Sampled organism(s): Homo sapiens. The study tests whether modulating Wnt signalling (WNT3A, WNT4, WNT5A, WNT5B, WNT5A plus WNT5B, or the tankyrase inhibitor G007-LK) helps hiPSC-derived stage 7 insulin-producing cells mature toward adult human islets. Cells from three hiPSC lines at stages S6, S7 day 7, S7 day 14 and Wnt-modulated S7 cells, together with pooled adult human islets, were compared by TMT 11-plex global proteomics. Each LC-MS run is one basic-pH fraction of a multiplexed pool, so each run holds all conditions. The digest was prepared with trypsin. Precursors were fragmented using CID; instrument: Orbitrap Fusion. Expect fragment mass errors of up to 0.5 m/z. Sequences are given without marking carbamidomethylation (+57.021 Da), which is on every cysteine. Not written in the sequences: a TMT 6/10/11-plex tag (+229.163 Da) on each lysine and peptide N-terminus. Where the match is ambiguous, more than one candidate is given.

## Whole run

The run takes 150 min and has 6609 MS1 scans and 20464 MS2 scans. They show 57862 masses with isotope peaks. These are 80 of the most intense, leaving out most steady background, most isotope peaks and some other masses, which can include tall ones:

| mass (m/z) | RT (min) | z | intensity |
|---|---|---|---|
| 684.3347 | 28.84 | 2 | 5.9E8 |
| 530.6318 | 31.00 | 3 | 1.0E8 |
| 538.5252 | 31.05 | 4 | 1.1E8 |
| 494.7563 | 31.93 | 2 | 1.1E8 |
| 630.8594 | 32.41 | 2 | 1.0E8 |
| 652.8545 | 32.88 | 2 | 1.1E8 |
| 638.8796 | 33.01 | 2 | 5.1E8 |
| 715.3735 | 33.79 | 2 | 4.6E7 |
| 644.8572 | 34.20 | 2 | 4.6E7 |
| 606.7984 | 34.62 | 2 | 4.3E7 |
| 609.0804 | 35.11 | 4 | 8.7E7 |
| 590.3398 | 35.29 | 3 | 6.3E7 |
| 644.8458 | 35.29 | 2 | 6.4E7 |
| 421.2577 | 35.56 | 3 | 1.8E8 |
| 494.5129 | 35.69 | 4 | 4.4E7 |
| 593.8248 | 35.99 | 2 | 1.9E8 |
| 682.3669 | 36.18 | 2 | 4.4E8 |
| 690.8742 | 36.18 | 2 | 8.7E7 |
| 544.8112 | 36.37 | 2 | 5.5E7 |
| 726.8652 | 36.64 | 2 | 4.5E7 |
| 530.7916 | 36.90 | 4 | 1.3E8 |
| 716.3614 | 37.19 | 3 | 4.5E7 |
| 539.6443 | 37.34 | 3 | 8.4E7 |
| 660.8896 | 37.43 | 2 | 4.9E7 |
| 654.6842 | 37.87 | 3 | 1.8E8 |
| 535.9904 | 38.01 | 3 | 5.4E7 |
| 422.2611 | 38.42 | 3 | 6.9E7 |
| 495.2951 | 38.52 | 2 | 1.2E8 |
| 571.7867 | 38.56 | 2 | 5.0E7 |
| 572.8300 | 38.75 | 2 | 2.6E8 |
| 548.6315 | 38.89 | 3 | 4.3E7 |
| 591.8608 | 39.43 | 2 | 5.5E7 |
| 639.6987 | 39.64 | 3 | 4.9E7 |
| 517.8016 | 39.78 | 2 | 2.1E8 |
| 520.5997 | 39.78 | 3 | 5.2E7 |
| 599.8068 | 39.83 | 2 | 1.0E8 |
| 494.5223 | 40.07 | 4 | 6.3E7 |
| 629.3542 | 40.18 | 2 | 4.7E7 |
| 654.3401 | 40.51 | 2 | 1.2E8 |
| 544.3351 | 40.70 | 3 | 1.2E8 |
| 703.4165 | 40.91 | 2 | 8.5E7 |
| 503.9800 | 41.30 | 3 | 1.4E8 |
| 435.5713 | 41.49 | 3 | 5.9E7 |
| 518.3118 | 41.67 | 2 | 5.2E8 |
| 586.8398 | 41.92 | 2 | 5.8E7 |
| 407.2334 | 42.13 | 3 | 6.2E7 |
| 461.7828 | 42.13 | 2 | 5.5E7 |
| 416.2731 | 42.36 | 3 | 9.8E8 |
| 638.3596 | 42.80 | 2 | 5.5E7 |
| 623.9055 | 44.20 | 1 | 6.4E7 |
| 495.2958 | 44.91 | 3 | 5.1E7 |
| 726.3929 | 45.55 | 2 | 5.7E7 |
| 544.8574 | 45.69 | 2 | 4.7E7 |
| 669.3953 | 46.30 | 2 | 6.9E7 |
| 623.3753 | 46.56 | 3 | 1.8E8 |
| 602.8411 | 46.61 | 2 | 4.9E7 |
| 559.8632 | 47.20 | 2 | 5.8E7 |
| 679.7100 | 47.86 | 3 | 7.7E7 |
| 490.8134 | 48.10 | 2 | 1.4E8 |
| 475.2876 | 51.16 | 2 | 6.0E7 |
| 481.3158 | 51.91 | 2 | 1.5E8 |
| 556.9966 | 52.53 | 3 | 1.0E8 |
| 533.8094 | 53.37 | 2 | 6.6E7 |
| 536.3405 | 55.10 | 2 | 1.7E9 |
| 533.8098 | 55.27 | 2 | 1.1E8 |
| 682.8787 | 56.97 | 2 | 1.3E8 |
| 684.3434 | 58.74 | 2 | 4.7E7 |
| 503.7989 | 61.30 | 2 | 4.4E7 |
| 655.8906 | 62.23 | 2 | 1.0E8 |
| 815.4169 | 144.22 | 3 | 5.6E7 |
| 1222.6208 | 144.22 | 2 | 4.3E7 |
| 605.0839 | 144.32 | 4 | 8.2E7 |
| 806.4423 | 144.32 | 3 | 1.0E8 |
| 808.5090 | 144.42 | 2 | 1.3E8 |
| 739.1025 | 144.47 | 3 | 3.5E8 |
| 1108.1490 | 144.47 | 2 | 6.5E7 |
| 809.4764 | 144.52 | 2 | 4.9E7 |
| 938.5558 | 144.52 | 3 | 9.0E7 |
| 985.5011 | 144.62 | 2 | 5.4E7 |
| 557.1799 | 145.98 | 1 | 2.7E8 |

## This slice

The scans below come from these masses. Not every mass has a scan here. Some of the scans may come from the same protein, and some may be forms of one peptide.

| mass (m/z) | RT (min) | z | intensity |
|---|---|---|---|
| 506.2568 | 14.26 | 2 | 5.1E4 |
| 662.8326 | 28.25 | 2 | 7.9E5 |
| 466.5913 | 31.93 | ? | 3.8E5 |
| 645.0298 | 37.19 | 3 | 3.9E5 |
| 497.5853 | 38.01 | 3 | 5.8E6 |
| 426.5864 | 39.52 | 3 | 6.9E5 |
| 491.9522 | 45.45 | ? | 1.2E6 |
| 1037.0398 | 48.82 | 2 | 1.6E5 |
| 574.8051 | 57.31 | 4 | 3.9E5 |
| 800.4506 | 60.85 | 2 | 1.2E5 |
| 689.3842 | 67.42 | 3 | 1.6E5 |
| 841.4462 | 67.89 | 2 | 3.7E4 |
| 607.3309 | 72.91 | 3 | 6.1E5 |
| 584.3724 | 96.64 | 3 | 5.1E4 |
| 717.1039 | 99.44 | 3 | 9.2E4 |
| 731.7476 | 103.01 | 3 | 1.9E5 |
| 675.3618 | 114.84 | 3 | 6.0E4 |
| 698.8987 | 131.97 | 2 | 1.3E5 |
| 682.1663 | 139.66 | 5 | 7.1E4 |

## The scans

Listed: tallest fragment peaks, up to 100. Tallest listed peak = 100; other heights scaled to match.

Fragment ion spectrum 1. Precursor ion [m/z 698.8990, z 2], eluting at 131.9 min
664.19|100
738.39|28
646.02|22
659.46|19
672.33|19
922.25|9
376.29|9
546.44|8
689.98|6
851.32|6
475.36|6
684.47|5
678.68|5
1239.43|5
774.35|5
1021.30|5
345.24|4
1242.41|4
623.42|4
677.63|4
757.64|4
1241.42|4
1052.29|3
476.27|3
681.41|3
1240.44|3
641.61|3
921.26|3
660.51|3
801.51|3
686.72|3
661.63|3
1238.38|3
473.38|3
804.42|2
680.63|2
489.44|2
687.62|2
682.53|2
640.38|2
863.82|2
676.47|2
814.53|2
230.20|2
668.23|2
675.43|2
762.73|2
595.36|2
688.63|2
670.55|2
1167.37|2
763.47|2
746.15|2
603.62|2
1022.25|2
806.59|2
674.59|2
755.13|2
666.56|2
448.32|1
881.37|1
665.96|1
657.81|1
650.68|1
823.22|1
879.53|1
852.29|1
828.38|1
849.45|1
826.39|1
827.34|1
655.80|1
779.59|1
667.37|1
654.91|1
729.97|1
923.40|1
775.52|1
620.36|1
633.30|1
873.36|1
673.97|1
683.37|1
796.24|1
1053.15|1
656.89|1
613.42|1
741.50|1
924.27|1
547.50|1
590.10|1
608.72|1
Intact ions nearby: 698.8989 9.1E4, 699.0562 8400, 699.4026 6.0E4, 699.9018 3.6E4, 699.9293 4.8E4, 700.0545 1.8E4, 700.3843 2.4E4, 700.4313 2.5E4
Match: DMFDIAVK, 0.99
Protein: Tetratricopeptide repeat protein 13 (TTC13, Q8NBP0)
Fragment matches:
345.24  b1+
376.29  y1+
475.36  y2+
476.27  b2+
546.44  y3+
547.50  y3+ 13C
623.42  b3+
659.46  y4+
660.51  y4+ 13C
689.98  precursor-H2O++
738.39  b4+
851.32  b5+
852.29  b5+ 13C

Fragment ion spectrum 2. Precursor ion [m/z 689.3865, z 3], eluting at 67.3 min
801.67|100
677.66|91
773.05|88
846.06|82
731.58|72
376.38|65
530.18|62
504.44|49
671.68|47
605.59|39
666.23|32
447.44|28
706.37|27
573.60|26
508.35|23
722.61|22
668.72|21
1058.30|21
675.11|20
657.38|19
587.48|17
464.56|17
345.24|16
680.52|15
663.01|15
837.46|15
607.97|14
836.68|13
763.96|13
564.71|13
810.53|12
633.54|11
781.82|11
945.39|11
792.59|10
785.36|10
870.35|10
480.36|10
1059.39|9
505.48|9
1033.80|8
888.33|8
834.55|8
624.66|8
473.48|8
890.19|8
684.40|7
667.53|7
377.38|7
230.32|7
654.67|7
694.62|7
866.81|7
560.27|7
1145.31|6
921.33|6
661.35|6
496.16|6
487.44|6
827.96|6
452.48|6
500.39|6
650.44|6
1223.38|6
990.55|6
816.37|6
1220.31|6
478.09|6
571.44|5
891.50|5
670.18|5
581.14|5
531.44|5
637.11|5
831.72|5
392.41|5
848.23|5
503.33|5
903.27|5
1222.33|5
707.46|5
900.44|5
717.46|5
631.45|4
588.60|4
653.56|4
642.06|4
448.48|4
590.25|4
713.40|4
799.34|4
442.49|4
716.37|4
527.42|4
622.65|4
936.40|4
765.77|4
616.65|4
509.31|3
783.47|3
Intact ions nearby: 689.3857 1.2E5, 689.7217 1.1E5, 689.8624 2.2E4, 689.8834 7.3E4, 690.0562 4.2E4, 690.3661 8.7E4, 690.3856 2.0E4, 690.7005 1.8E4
Match: GNVSTISGLSSQTTGAK, 0.99
Protein: Neurobeachin (NBEA, Q8NFP9)
Fragment matches:
376.38  y1+
377.38  y1+ 13C
447.44  y2+
448.48  y2+ 13C
464.56  b8-H2O++
487.44  y3-NH3+
500.39  b3+
504.44  y3+
505.48  y3+ 13C
530.18  b9++
573.60  b10++
587.48  b4+
588.60  b4+ 13C
605.59  y4+
607.97  b11-H2O++
633.54  y11++
706.37  y5+
707.46  y5+ 13C
722.61  b13-H2O++
731.58  b13++
773.05  b14-H2O++
781.82  b14++
801.67  b6+
810.53  b15++
834.55  y6+
846.06  b16++

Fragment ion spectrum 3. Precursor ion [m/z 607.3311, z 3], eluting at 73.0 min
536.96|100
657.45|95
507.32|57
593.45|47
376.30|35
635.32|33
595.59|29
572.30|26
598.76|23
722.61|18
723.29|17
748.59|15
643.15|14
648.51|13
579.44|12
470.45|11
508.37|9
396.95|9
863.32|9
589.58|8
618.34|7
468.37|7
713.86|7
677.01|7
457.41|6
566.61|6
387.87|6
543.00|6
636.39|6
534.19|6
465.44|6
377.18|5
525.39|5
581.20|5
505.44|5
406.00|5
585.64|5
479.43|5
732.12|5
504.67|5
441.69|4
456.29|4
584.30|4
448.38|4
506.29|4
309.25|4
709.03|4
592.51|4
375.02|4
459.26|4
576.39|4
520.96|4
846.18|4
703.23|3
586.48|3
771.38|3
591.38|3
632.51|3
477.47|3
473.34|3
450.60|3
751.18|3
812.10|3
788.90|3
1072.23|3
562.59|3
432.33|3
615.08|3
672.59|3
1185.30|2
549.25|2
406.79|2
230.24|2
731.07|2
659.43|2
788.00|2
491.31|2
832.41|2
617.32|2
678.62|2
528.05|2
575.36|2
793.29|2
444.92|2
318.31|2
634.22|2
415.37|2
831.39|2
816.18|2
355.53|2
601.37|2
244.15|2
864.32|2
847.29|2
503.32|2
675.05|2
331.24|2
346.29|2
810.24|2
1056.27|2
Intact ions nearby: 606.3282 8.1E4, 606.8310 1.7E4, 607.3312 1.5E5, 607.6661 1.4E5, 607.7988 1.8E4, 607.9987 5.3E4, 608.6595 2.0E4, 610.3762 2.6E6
Match: THGPSTFDLQMK, 0.99
Protein: Zinc finger CCCH domain-containing protein 7B (ZC3H7B, Q9UGR2)
Fragment matches:
331.24  b1+
376.30  y1+
377.18  y1+ 13C
396.95  b6-H2O++
468.37  b2+
470.45  b7-H2O++
507.32  y2+
508.37  y2+ 13C
525.39  b3+
536.96  b8++
593.45  b9++
635.32  y3+
636.39  y3+ 13C
648.51  y9++ or b10-H2O++
657.45  b10++
677.01  y10++
722.61  b11++
748.59  y4+
863.32  y5+
864.32  y5+ 13C

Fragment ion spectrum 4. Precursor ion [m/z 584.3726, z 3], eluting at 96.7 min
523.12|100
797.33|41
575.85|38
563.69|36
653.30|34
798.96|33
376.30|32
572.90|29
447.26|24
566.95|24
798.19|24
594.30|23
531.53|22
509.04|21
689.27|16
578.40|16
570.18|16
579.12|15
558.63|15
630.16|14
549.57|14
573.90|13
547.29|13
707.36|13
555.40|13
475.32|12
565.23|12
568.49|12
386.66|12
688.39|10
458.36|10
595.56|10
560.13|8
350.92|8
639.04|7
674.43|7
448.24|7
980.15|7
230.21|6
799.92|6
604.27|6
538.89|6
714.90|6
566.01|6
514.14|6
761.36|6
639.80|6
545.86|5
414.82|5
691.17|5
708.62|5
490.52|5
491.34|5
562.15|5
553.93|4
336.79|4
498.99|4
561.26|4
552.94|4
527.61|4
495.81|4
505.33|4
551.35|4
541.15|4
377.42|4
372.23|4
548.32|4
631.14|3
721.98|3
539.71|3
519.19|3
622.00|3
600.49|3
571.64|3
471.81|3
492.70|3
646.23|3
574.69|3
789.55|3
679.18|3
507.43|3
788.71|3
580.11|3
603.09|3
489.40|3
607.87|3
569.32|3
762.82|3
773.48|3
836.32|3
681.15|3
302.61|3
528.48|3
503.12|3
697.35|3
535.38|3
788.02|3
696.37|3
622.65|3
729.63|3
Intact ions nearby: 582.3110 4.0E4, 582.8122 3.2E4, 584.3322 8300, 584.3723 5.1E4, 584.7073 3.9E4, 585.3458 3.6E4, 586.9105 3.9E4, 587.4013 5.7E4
Match: KLAGSELFAK, 0.99
Protein: Zinc finger CCCH domain-containing protein 13 (ZC3H13, Q5T200)
Fragment matches:
350.92  b2++
376.30  y1+
377.42  y1+ 13C
447.26  y2+
448.24  y2+ 13C
458.36  b5++
523.12  b6++
578.40  precursor-H2O+++
594.30  y3+
653.30  b8++
688.39  b9++
707.36  y4+

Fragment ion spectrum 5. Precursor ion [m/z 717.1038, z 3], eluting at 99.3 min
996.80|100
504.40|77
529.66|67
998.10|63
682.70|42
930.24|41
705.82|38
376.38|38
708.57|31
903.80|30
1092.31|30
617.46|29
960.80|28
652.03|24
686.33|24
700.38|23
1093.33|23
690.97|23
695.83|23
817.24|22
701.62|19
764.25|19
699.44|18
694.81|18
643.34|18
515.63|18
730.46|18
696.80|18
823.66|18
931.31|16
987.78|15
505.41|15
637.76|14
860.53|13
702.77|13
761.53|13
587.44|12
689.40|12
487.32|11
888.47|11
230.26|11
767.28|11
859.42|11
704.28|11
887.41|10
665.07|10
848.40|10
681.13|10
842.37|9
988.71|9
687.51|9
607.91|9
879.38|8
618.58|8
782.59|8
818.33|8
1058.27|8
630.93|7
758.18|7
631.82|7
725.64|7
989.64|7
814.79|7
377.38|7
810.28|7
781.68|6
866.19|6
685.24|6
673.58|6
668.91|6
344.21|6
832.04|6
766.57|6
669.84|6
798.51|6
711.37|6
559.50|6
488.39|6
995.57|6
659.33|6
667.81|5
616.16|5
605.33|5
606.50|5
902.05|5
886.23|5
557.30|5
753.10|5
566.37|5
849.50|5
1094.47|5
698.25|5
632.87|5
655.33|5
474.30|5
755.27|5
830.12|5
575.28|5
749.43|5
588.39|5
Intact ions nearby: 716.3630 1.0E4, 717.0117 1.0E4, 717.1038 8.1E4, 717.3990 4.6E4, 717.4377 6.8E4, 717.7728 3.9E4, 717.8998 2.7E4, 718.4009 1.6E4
Match: NSGVLKPFSGSIQK, 0.99
Protein: Pikachurin (EGFLAM, Q63HQ2)
Fragment matches:
344.21  b1+
376.38  y1+
377.38  y1+ 13C
487.32  y2-NH3+
504.40  y2+
505.41  y2+ 13C
529.66  b6++
587.44  b4+
588.39  b4+ 13C
617.46  y3+
618.58  y3+ 13C
694.81  b9++
700.38  b5+
725.64  y9++
761.53  y5+
767.28  b11++
823.66  b12++
848.40  y6+
849.50  y6+ 13C
887.41  b13++
903.80  y13++
995.57  y7+

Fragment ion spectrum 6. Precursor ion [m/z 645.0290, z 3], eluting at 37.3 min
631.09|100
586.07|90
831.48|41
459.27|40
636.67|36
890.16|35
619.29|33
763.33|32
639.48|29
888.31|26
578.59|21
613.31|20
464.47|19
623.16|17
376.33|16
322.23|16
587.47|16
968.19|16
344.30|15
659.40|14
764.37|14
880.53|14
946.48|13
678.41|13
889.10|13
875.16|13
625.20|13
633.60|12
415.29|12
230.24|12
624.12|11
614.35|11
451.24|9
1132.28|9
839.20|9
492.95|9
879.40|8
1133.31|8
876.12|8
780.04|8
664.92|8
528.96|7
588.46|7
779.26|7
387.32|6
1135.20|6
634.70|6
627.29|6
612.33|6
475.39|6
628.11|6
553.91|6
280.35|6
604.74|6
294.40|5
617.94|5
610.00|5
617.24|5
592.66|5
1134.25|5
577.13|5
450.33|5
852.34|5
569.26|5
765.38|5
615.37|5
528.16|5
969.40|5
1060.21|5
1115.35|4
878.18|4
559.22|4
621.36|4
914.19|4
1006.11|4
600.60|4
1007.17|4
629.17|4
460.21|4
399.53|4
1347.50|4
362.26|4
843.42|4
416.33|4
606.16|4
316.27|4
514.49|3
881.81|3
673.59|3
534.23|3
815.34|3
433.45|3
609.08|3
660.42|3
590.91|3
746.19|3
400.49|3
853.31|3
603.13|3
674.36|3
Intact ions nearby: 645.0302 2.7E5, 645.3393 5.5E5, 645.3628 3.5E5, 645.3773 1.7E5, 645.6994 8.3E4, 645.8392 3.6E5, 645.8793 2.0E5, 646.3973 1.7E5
Match: no confident match

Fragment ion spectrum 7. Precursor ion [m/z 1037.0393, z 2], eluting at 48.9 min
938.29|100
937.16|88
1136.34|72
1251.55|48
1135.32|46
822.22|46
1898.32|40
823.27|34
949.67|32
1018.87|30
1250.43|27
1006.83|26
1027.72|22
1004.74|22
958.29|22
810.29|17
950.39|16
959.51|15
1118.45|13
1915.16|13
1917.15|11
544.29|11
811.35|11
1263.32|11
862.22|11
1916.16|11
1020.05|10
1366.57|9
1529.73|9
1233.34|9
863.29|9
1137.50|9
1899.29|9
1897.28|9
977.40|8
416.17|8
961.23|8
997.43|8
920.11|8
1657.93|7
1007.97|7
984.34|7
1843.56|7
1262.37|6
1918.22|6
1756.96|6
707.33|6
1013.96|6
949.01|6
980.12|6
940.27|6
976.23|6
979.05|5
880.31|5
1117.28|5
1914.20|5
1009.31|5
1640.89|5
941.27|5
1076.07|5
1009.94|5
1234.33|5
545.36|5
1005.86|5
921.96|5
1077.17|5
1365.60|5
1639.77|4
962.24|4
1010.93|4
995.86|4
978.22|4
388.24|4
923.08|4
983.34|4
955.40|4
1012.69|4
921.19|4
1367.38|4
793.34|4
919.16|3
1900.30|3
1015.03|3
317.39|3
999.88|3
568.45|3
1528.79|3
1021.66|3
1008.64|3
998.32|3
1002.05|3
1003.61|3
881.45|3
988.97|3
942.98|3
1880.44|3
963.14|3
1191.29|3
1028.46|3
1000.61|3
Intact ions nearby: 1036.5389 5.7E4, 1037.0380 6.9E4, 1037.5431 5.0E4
Match: SVQYDDVPEYKDR as its M+1 isotope, 0.98
Protein: CD166 antigen (ALCAM, Q13740)
Fragment matches:
388.24  a2+
416.17  b2+
544.29  b3+
545.36  b3+ 13C
707.33  b4+
793.34  y4-NH3+
810.29  y4+
811.35  y4+ 13C
822.22  b5+
919.16  b6-H2O+
920.11  b6-NH3+
921.19  b6-NH3+ 13C
937.16  b6+
949.67  b12++
1118.45  y7-NH3+
1135.32  y7+
1233.34  y8-NH3+
1234.33  y8-NH3+ 13C
1250.43  y8+
1262.37  b9+
1365.60  y9+

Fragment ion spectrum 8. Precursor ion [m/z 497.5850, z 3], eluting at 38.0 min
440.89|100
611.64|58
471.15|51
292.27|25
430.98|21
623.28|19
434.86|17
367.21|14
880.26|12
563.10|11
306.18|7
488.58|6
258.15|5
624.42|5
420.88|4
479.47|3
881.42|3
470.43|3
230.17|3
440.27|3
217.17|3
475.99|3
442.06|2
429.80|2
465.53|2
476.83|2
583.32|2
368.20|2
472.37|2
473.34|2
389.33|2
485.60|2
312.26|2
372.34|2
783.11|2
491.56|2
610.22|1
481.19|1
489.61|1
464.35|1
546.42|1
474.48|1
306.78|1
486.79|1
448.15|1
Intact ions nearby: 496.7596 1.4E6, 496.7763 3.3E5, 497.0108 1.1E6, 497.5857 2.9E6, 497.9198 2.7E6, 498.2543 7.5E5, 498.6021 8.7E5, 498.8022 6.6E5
Match: HPFPCPTSYR, 0.98
Protein: NADPH--cytochrome P450 reductase (POR, P16435)
Fragment matches:
306.18  b3++
367.21  b1+
368.20  b1+ 13C
434.86  b5++
440.89  y7++
563.10  y9++
611.64  b3+
623.28  y5+
624.42  y5+ 13C
880.26  y7+
881.42  y7+ 13C

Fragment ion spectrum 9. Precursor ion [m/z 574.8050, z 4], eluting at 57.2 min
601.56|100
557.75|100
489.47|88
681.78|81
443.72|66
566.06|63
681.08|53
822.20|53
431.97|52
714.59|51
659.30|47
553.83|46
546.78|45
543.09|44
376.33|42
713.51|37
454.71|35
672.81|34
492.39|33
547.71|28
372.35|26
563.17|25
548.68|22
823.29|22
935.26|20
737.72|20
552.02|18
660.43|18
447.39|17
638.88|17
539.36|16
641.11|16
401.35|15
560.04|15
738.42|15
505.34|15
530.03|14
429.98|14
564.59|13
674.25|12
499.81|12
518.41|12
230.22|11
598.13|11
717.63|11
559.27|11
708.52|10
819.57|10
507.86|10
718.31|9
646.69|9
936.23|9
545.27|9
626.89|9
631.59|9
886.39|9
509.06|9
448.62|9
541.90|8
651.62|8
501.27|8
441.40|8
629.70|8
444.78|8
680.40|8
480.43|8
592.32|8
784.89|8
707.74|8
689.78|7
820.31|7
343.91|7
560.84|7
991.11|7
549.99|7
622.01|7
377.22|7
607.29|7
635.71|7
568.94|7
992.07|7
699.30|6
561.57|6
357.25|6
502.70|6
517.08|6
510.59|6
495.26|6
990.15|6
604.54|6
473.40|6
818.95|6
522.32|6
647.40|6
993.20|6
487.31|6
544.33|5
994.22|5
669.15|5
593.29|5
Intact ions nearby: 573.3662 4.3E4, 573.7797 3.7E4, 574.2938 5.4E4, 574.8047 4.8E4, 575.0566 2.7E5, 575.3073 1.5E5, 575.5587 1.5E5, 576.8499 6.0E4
Match: NWEYICSHDKEK, 0.99
Protein: Protein angel homolog 2 (ANGEL2, Q5VTE6)
Fragment matches:
376.33  y1+
377.22  y1+ 13C
401.35  y6+++
431.97  y3++
454.71  y7+++
487.31  y2-H2O+
489.47  y4++
492.39  y8+++
505.34  y2+
530.03  b2+
539.36  b6-H2O++
546.78  y9+++
557.75  y5++
601.56  y6++
641.11  b11+++ or b3-H2O+
659.30  b3+
681.78  y7++
717.63  b9++
737.72  y8++
819.57  y9++
822.20  b4+
823.29  b4+ 13C
935.26  b5+
936.23  b5+ 13C

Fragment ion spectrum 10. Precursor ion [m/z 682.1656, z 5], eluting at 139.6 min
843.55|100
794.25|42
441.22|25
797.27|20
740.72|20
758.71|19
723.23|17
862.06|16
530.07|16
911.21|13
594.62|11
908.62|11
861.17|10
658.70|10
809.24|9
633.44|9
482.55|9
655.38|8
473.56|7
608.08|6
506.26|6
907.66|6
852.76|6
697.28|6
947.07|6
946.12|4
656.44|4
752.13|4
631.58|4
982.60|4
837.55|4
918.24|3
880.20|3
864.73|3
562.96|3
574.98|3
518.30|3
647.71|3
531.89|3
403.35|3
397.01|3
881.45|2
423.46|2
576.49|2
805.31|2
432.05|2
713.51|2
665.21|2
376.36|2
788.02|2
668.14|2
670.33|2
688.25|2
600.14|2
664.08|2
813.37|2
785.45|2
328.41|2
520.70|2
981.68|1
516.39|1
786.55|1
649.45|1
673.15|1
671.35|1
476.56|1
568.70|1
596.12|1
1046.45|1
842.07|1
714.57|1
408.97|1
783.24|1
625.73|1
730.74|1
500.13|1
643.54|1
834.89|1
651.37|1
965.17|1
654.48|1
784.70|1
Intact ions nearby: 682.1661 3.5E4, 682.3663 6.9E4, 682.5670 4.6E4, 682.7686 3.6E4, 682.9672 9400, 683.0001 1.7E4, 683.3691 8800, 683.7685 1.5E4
Match: TQKEIEQEAAVELSQLRDPQHDLDR, 0.99
Protein: Cytochrome b-c1 complex subunit Rieske, mitochondrial (UQCRFS1, P47985)
Fragment matches:
403.35  y3+
518.30  y4+
530.07  b5++
594.62  b6++
655.38  y5+
656.44  y5+ 13C
658.70  b7++
723.23  b8++
740.72  y12++ or y19+++
758.71  b9++
794.25  b10++
797.27  y13++
843.55  b11++ or b18+++
911.21  y15++

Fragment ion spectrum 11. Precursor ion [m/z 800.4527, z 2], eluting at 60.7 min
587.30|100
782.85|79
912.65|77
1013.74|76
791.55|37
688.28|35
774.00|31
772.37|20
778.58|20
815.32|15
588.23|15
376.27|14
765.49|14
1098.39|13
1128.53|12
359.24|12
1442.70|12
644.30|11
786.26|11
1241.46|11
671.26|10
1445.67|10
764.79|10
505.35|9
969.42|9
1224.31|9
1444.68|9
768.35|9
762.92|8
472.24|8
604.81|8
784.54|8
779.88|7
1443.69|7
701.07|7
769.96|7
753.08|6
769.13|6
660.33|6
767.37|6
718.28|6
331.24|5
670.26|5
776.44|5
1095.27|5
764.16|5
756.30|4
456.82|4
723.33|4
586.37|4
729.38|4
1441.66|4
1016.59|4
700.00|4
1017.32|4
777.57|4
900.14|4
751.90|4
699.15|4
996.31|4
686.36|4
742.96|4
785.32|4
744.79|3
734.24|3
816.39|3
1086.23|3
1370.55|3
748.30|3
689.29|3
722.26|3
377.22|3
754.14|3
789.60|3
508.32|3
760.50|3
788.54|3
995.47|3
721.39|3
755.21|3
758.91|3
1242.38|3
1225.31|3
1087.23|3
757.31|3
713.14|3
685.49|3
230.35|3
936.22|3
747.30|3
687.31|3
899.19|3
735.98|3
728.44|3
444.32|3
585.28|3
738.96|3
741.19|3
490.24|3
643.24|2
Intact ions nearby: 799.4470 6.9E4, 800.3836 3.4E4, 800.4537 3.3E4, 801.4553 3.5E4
Match: ELDTPPNVEK, 0.99
Protein: Plexin-A3 (PLXNA3, P51805)
Fragment matches:
331.24  a1+
359.24  b1+
376.27  y1+
377.22  y1+ 13C
444.32  a2+
472.24  b2+
505.35  y2+
586.37  y3-H2O+
587.30  b3+
588.23  b3+ 13C
660.33  a4+
670.26  b4-H2O+
688.28  b4+
689.29  b4+ 13C
718.28  y4+
767.37  b5-H2O+
791.55  precursor-H2O++
815.32  y5+
816.39  y5+ 13C
912.65  y6+
995.47  y7-H2O+
1013.74  y7+
1128.53  y8+
1241.46  y9+
1242.38  y9+ 13C

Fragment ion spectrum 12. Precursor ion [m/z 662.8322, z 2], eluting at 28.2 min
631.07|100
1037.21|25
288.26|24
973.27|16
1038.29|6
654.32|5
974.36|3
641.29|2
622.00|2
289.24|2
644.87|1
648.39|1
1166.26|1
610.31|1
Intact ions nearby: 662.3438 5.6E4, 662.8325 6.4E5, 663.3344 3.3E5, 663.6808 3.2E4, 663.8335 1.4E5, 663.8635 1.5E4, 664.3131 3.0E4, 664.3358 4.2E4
Match: TM(+15.99)VCAGGDIR, 0.60
Protein: Chymotrypsin-like elastase family member 3B (CELA3B, P08861), if the peptide is right
Fragment matches:
288.26  y2+
1037.21  b8+
1038.29  b8+ 13C

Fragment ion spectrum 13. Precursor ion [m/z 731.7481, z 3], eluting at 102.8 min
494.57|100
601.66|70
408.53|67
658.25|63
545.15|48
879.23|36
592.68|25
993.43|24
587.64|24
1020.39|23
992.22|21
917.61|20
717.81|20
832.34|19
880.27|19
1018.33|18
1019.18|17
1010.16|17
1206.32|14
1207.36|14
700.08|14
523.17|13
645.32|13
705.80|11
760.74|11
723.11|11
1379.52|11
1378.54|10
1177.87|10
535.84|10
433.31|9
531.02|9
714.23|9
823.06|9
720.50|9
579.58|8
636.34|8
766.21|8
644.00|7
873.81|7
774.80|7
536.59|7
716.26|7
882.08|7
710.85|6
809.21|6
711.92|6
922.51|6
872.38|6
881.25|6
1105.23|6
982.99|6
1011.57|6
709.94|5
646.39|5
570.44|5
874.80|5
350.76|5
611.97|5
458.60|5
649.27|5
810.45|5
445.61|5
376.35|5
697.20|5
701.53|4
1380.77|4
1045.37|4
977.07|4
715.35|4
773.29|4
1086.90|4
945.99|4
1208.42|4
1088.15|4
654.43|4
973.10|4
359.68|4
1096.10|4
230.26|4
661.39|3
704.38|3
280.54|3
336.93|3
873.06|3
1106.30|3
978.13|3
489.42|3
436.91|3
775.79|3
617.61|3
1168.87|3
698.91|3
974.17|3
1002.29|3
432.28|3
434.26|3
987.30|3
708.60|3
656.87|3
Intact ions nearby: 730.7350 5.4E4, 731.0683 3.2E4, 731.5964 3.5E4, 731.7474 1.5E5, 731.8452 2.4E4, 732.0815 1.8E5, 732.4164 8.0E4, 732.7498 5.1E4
Match: KIDGDTIIFSNVQER, 0.99
Protein: Neuronal cell adhesion molecule (NRCAM, Q92823)
Fragment matches:
408.53  b3++
494.57  b5++
531.02  y4+
545.15  b6++
592.68  b7-NH3++ or b7-H2O++
601.66  b7++
645.32  y5+
646.39  y5+ 13C
658.25  b8++
700.08  b2+
714.23  y6-H2O+
715.35  y6-H2O+ 13C
774.80  b10++
832.34  b11++
872.38  b4+
879.23  y7+
880.27  y7+ 13C
987.30  b5+
992.22  y8+
1010.16  b14++
1206.32  y10+
1378.54  y12+
1379.52  y12+ 13C

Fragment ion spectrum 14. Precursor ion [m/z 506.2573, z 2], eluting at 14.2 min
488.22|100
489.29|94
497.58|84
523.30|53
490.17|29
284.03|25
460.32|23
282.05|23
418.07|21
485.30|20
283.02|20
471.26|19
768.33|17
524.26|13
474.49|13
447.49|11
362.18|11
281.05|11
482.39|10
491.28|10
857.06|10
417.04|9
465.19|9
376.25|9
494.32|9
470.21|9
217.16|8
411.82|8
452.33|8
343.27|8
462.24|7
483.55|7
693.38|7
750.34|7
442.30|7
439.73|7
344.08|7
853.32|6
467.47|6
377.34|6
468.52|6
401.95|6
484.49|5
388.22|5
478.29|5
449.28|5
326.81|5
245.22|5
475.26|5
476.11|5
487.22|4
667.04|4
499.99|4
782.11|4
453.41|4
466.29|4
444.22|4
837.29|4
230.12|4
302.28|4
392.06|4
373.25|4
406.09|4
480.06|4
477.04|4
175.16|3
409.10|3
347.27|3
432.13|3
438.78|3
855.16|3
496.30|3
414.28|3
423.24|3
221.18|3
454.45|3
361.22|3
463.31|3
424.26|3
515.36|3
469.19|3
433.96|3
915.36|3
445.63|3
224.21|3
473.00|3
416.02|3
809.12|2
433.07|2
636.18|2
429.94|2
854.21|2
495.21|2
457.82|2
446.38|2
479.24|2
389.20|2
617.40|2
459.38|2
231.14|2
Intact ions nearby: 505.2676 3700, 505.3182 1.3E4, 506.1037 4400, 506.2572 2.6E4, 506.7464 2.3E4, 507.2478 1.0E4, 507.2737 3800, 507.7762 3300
Match: DGSFNSR, 0.50
Protein: Schlafen family member 13 (SLFN13, Q68D06), if the peptide is right
Fragment matches:
175.16  y1+
376.25  y3+
471.26  b3-H2O+
497.58  precursor-H2O++
523.30  y4+
524.26  y4+ 13C
750.34  b5+

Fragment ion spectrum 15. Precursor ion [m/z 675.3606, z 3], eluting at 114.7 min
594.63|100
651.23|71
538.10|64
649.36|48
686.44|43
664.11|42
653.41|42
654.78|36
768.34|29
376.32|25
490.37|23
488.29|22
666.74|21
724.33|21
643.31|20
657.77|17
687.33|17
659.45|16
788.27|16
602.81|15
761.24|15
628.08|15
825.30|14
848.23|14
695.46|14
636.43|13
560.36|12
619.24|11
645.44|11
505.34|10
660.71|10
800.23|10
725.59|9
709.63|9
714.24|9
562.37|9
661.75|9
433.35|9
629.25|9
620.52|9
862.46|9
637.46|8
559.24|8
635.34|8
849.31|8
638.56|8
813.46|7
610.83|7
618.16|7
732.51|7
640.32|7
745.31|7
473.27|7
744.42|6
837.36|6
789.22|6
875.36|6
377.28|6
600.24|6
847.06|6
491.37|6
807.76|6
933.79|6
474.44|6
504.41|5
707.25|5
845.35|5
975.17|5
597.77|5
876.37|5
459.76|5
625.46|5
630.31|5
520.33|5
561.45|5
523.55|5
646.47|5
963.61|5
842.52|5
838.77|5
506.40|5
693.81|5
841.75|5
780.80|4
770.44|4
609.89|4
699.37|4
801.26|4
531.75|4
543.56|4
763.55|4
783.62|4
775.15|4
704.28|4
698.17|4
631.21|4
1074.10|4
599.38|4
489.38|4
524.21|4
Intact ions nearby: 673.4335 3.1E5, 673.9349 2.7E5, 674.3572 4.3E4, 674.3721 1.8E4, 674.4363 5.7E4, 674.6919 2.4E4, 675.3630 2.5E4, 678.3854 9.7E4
Match: CCPAEAGVLLAYNK, 0.90
Protein: Histone-lysine N-methyltransferase SUV39H2 (SUV39H2, Q9H5I1)
Fragment matches:
376.32  y1+
377.28  y1+ 13C
488.29  b7++
490.37  y2+
491.37  y2+ 13C
538.10  b8++
594.63  b9++
619.24  a3+
636.43  y3-NH3+
651.23  b10++
653.41  y3+
686.44  b11++
724.33  y4+
768.34  b12++
825.30  b13++

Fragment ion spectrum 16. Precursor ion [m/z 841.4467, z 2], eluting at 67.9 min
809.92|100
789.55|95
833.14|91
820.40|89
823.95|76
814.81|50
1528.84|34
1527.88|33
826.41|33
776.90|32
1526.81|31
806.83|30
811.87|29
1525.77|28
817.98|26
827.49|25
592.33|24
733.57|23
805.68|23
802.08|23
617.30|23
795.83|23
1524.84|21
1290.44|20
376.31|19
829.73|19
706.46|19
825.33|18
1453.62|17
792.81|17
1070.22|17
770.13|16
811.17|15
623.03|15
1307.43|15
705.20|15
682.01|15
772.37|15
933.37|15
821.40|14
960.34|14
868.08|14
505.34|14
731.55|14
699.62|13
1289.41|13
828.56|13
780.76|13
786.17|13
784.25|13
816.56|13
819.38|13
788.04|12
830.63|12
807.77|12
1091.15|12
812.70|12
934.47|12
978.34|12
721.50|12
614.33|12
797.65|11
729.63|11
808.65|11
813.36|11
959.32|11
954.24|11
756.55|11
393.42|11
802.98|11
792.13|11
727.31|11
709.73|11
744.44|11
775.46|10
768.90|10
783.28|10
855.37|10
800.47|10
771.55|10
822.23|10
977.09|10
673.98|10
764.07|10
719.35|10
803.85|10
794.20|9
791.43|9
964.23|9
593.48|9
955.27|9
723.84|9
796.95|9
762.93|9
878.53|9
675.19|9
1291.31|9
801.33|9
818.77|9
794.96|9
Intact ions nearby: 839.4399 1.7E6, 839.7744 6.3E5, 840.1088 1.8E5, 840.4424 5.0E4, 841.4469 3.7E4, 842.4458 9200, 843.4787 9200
Match: YGYNSYLSEK, 0.90
Protein: Polypeptide N-acetylgalactosaminyltransferase 17 (GALNT17, Q6IS24)
Fragment matches:
376.31  y1+
393.42  b1+
505.34  y2+
592.33  y3+
593.48  y3+ 13C
727.31  b4+

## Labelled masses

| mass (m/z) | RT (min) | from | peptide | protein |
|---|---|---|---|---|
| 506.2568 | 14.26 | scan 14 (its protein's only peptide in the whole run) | DGSFNSR (uncertain) | SLFN13, if the peptide is right (rests on one peptide) |
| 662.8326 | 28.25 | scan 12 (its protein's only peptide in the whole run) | TM(+15.99)VCAGGDIR (uncertain) | CELA3B, if the peptide is right (rests on one peptide) |
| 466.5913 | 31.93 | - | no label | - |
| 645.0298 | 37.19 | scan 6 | no label | - |
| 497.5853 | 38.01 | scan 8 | HPFPCPTSYR | POR |
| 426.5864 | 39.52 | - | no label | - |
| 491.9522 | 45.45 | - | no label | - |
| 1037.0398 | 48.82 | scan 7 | SVQYDDVPEYKDR as its M+1 isotope | ALCAM |
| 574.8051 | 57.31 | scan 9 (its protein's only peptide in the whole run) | NWEYICSHDKEK | ANGEL2 (rests on one peptide) |
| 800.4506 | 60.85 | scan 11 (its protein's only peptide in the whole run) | ELDTPPNVEK | PLXNA3 (rests on one peptide) |
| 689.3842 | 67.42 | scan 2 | GNVSTISGLSSQTTGAK | NBEA |
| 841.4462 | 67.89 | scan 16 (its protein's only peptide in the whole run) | YGYNSYLSEK | GALNT17 (rests on one peptide) |
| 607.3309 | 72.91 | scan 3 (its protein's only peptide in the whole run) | THGPSTFDLQMK | ZC3H7B (rests on one peptide) |
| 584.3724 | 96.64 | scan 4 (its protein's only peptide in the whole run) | KLAGSELFAK | ZC3H13 (rests on one peptide) |
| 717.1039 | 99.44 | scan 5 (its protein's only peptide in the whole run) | NSGVLKPFSGSIQK | EGFLAM (rests on one peptide) |
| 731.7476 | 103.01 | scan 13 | KIDGDTIIFSNVQER | NRCAM |
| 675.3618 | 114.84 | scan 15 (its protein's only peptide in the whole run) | CCPAEAGVLLAYNK | SUV39H2 (rests on one peptide) |
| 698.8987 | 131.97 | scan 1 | DMFDIAVK | TTC13 |
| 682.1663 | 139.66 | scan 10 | TQKEIEQEAAVELSQLRDPQHDLDR | UQCRFS1 |